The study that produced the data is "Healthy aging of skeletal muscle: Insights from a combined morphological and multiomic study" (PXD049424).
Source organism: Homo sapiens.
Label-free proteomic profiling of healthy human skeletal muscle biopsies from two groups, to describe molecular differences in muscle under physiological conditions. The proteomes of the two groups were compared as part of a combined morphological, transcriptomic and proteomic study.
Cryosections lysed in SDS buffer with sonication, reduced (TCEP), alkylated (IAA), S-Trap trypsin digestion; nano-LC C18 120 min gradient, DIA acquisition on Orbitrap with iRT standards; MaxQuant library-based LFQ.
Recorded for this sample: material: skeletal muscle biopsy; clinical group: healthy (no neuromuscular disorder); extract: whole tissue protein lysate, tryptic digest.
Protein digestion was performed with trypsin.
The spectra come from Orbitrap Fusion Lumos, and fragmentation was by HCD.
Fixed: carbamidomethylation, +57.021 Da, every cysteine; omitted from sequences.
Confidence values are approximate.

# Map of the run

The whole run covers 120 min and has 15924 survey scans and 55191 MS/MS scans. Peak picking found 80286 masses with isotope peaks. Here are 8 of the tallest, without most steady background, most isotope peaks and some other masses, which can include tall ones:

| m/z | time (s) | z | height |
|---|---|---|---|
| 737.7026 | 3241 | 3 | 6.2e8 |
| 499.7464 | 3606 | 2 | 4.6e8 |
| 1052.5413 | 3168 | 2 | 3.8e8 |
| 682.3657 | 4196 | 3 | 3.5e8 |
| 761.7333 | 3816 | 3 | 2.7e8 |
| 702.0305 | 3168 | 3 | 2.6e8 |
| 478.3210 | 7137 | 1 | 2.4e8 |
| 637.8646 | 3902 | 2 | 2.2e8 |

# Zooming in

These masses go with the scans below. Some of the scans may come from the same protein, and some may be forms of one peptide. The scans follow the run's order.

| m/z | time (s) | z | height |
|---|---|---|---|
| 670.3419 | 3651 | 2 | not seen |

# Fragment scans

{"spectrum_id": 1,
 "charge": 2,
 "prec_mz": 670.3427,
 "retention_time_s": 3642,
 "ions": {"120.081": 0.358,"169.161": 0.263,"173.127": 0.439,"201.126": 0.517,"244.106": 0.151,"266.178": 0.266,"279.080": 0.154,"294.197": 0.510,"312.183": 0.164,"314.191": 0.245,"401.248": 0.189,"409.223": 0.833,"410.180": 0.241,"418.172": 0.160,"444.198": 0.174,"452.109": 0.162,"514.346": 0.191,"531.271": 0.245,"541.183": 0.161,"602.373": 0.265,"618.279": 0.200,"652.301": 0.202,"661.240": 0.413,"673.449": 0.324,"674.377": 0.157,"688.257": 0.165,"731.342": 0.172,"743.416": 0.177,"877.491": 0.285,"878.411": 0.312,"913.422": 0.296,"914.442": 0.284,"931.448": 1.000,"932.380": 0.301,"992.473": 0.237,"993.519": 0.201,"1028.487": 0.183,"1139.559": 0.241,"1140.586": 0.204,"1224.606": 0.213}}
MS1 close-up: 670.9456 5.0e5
Annotation: 312.183 y3, 1139.559 y11, 201.126 b2, 401.248 b4, 931.448 b9, 1028.487 b10, 1224.606 b12, 913.422 b9-H2O, 914.442 b9-NH3, 173.127 a2
Best match: SLLSSAENEPPVP - 0.80
Protein: Carbonic anhydrase 3 (CA3, P07451), if the peptide is right

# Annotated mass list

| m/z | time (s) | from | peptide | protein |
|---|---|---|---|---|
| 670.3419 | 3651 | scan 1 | SLLSSAENEPPVP (uncertain) | CA3, if the peptide is right |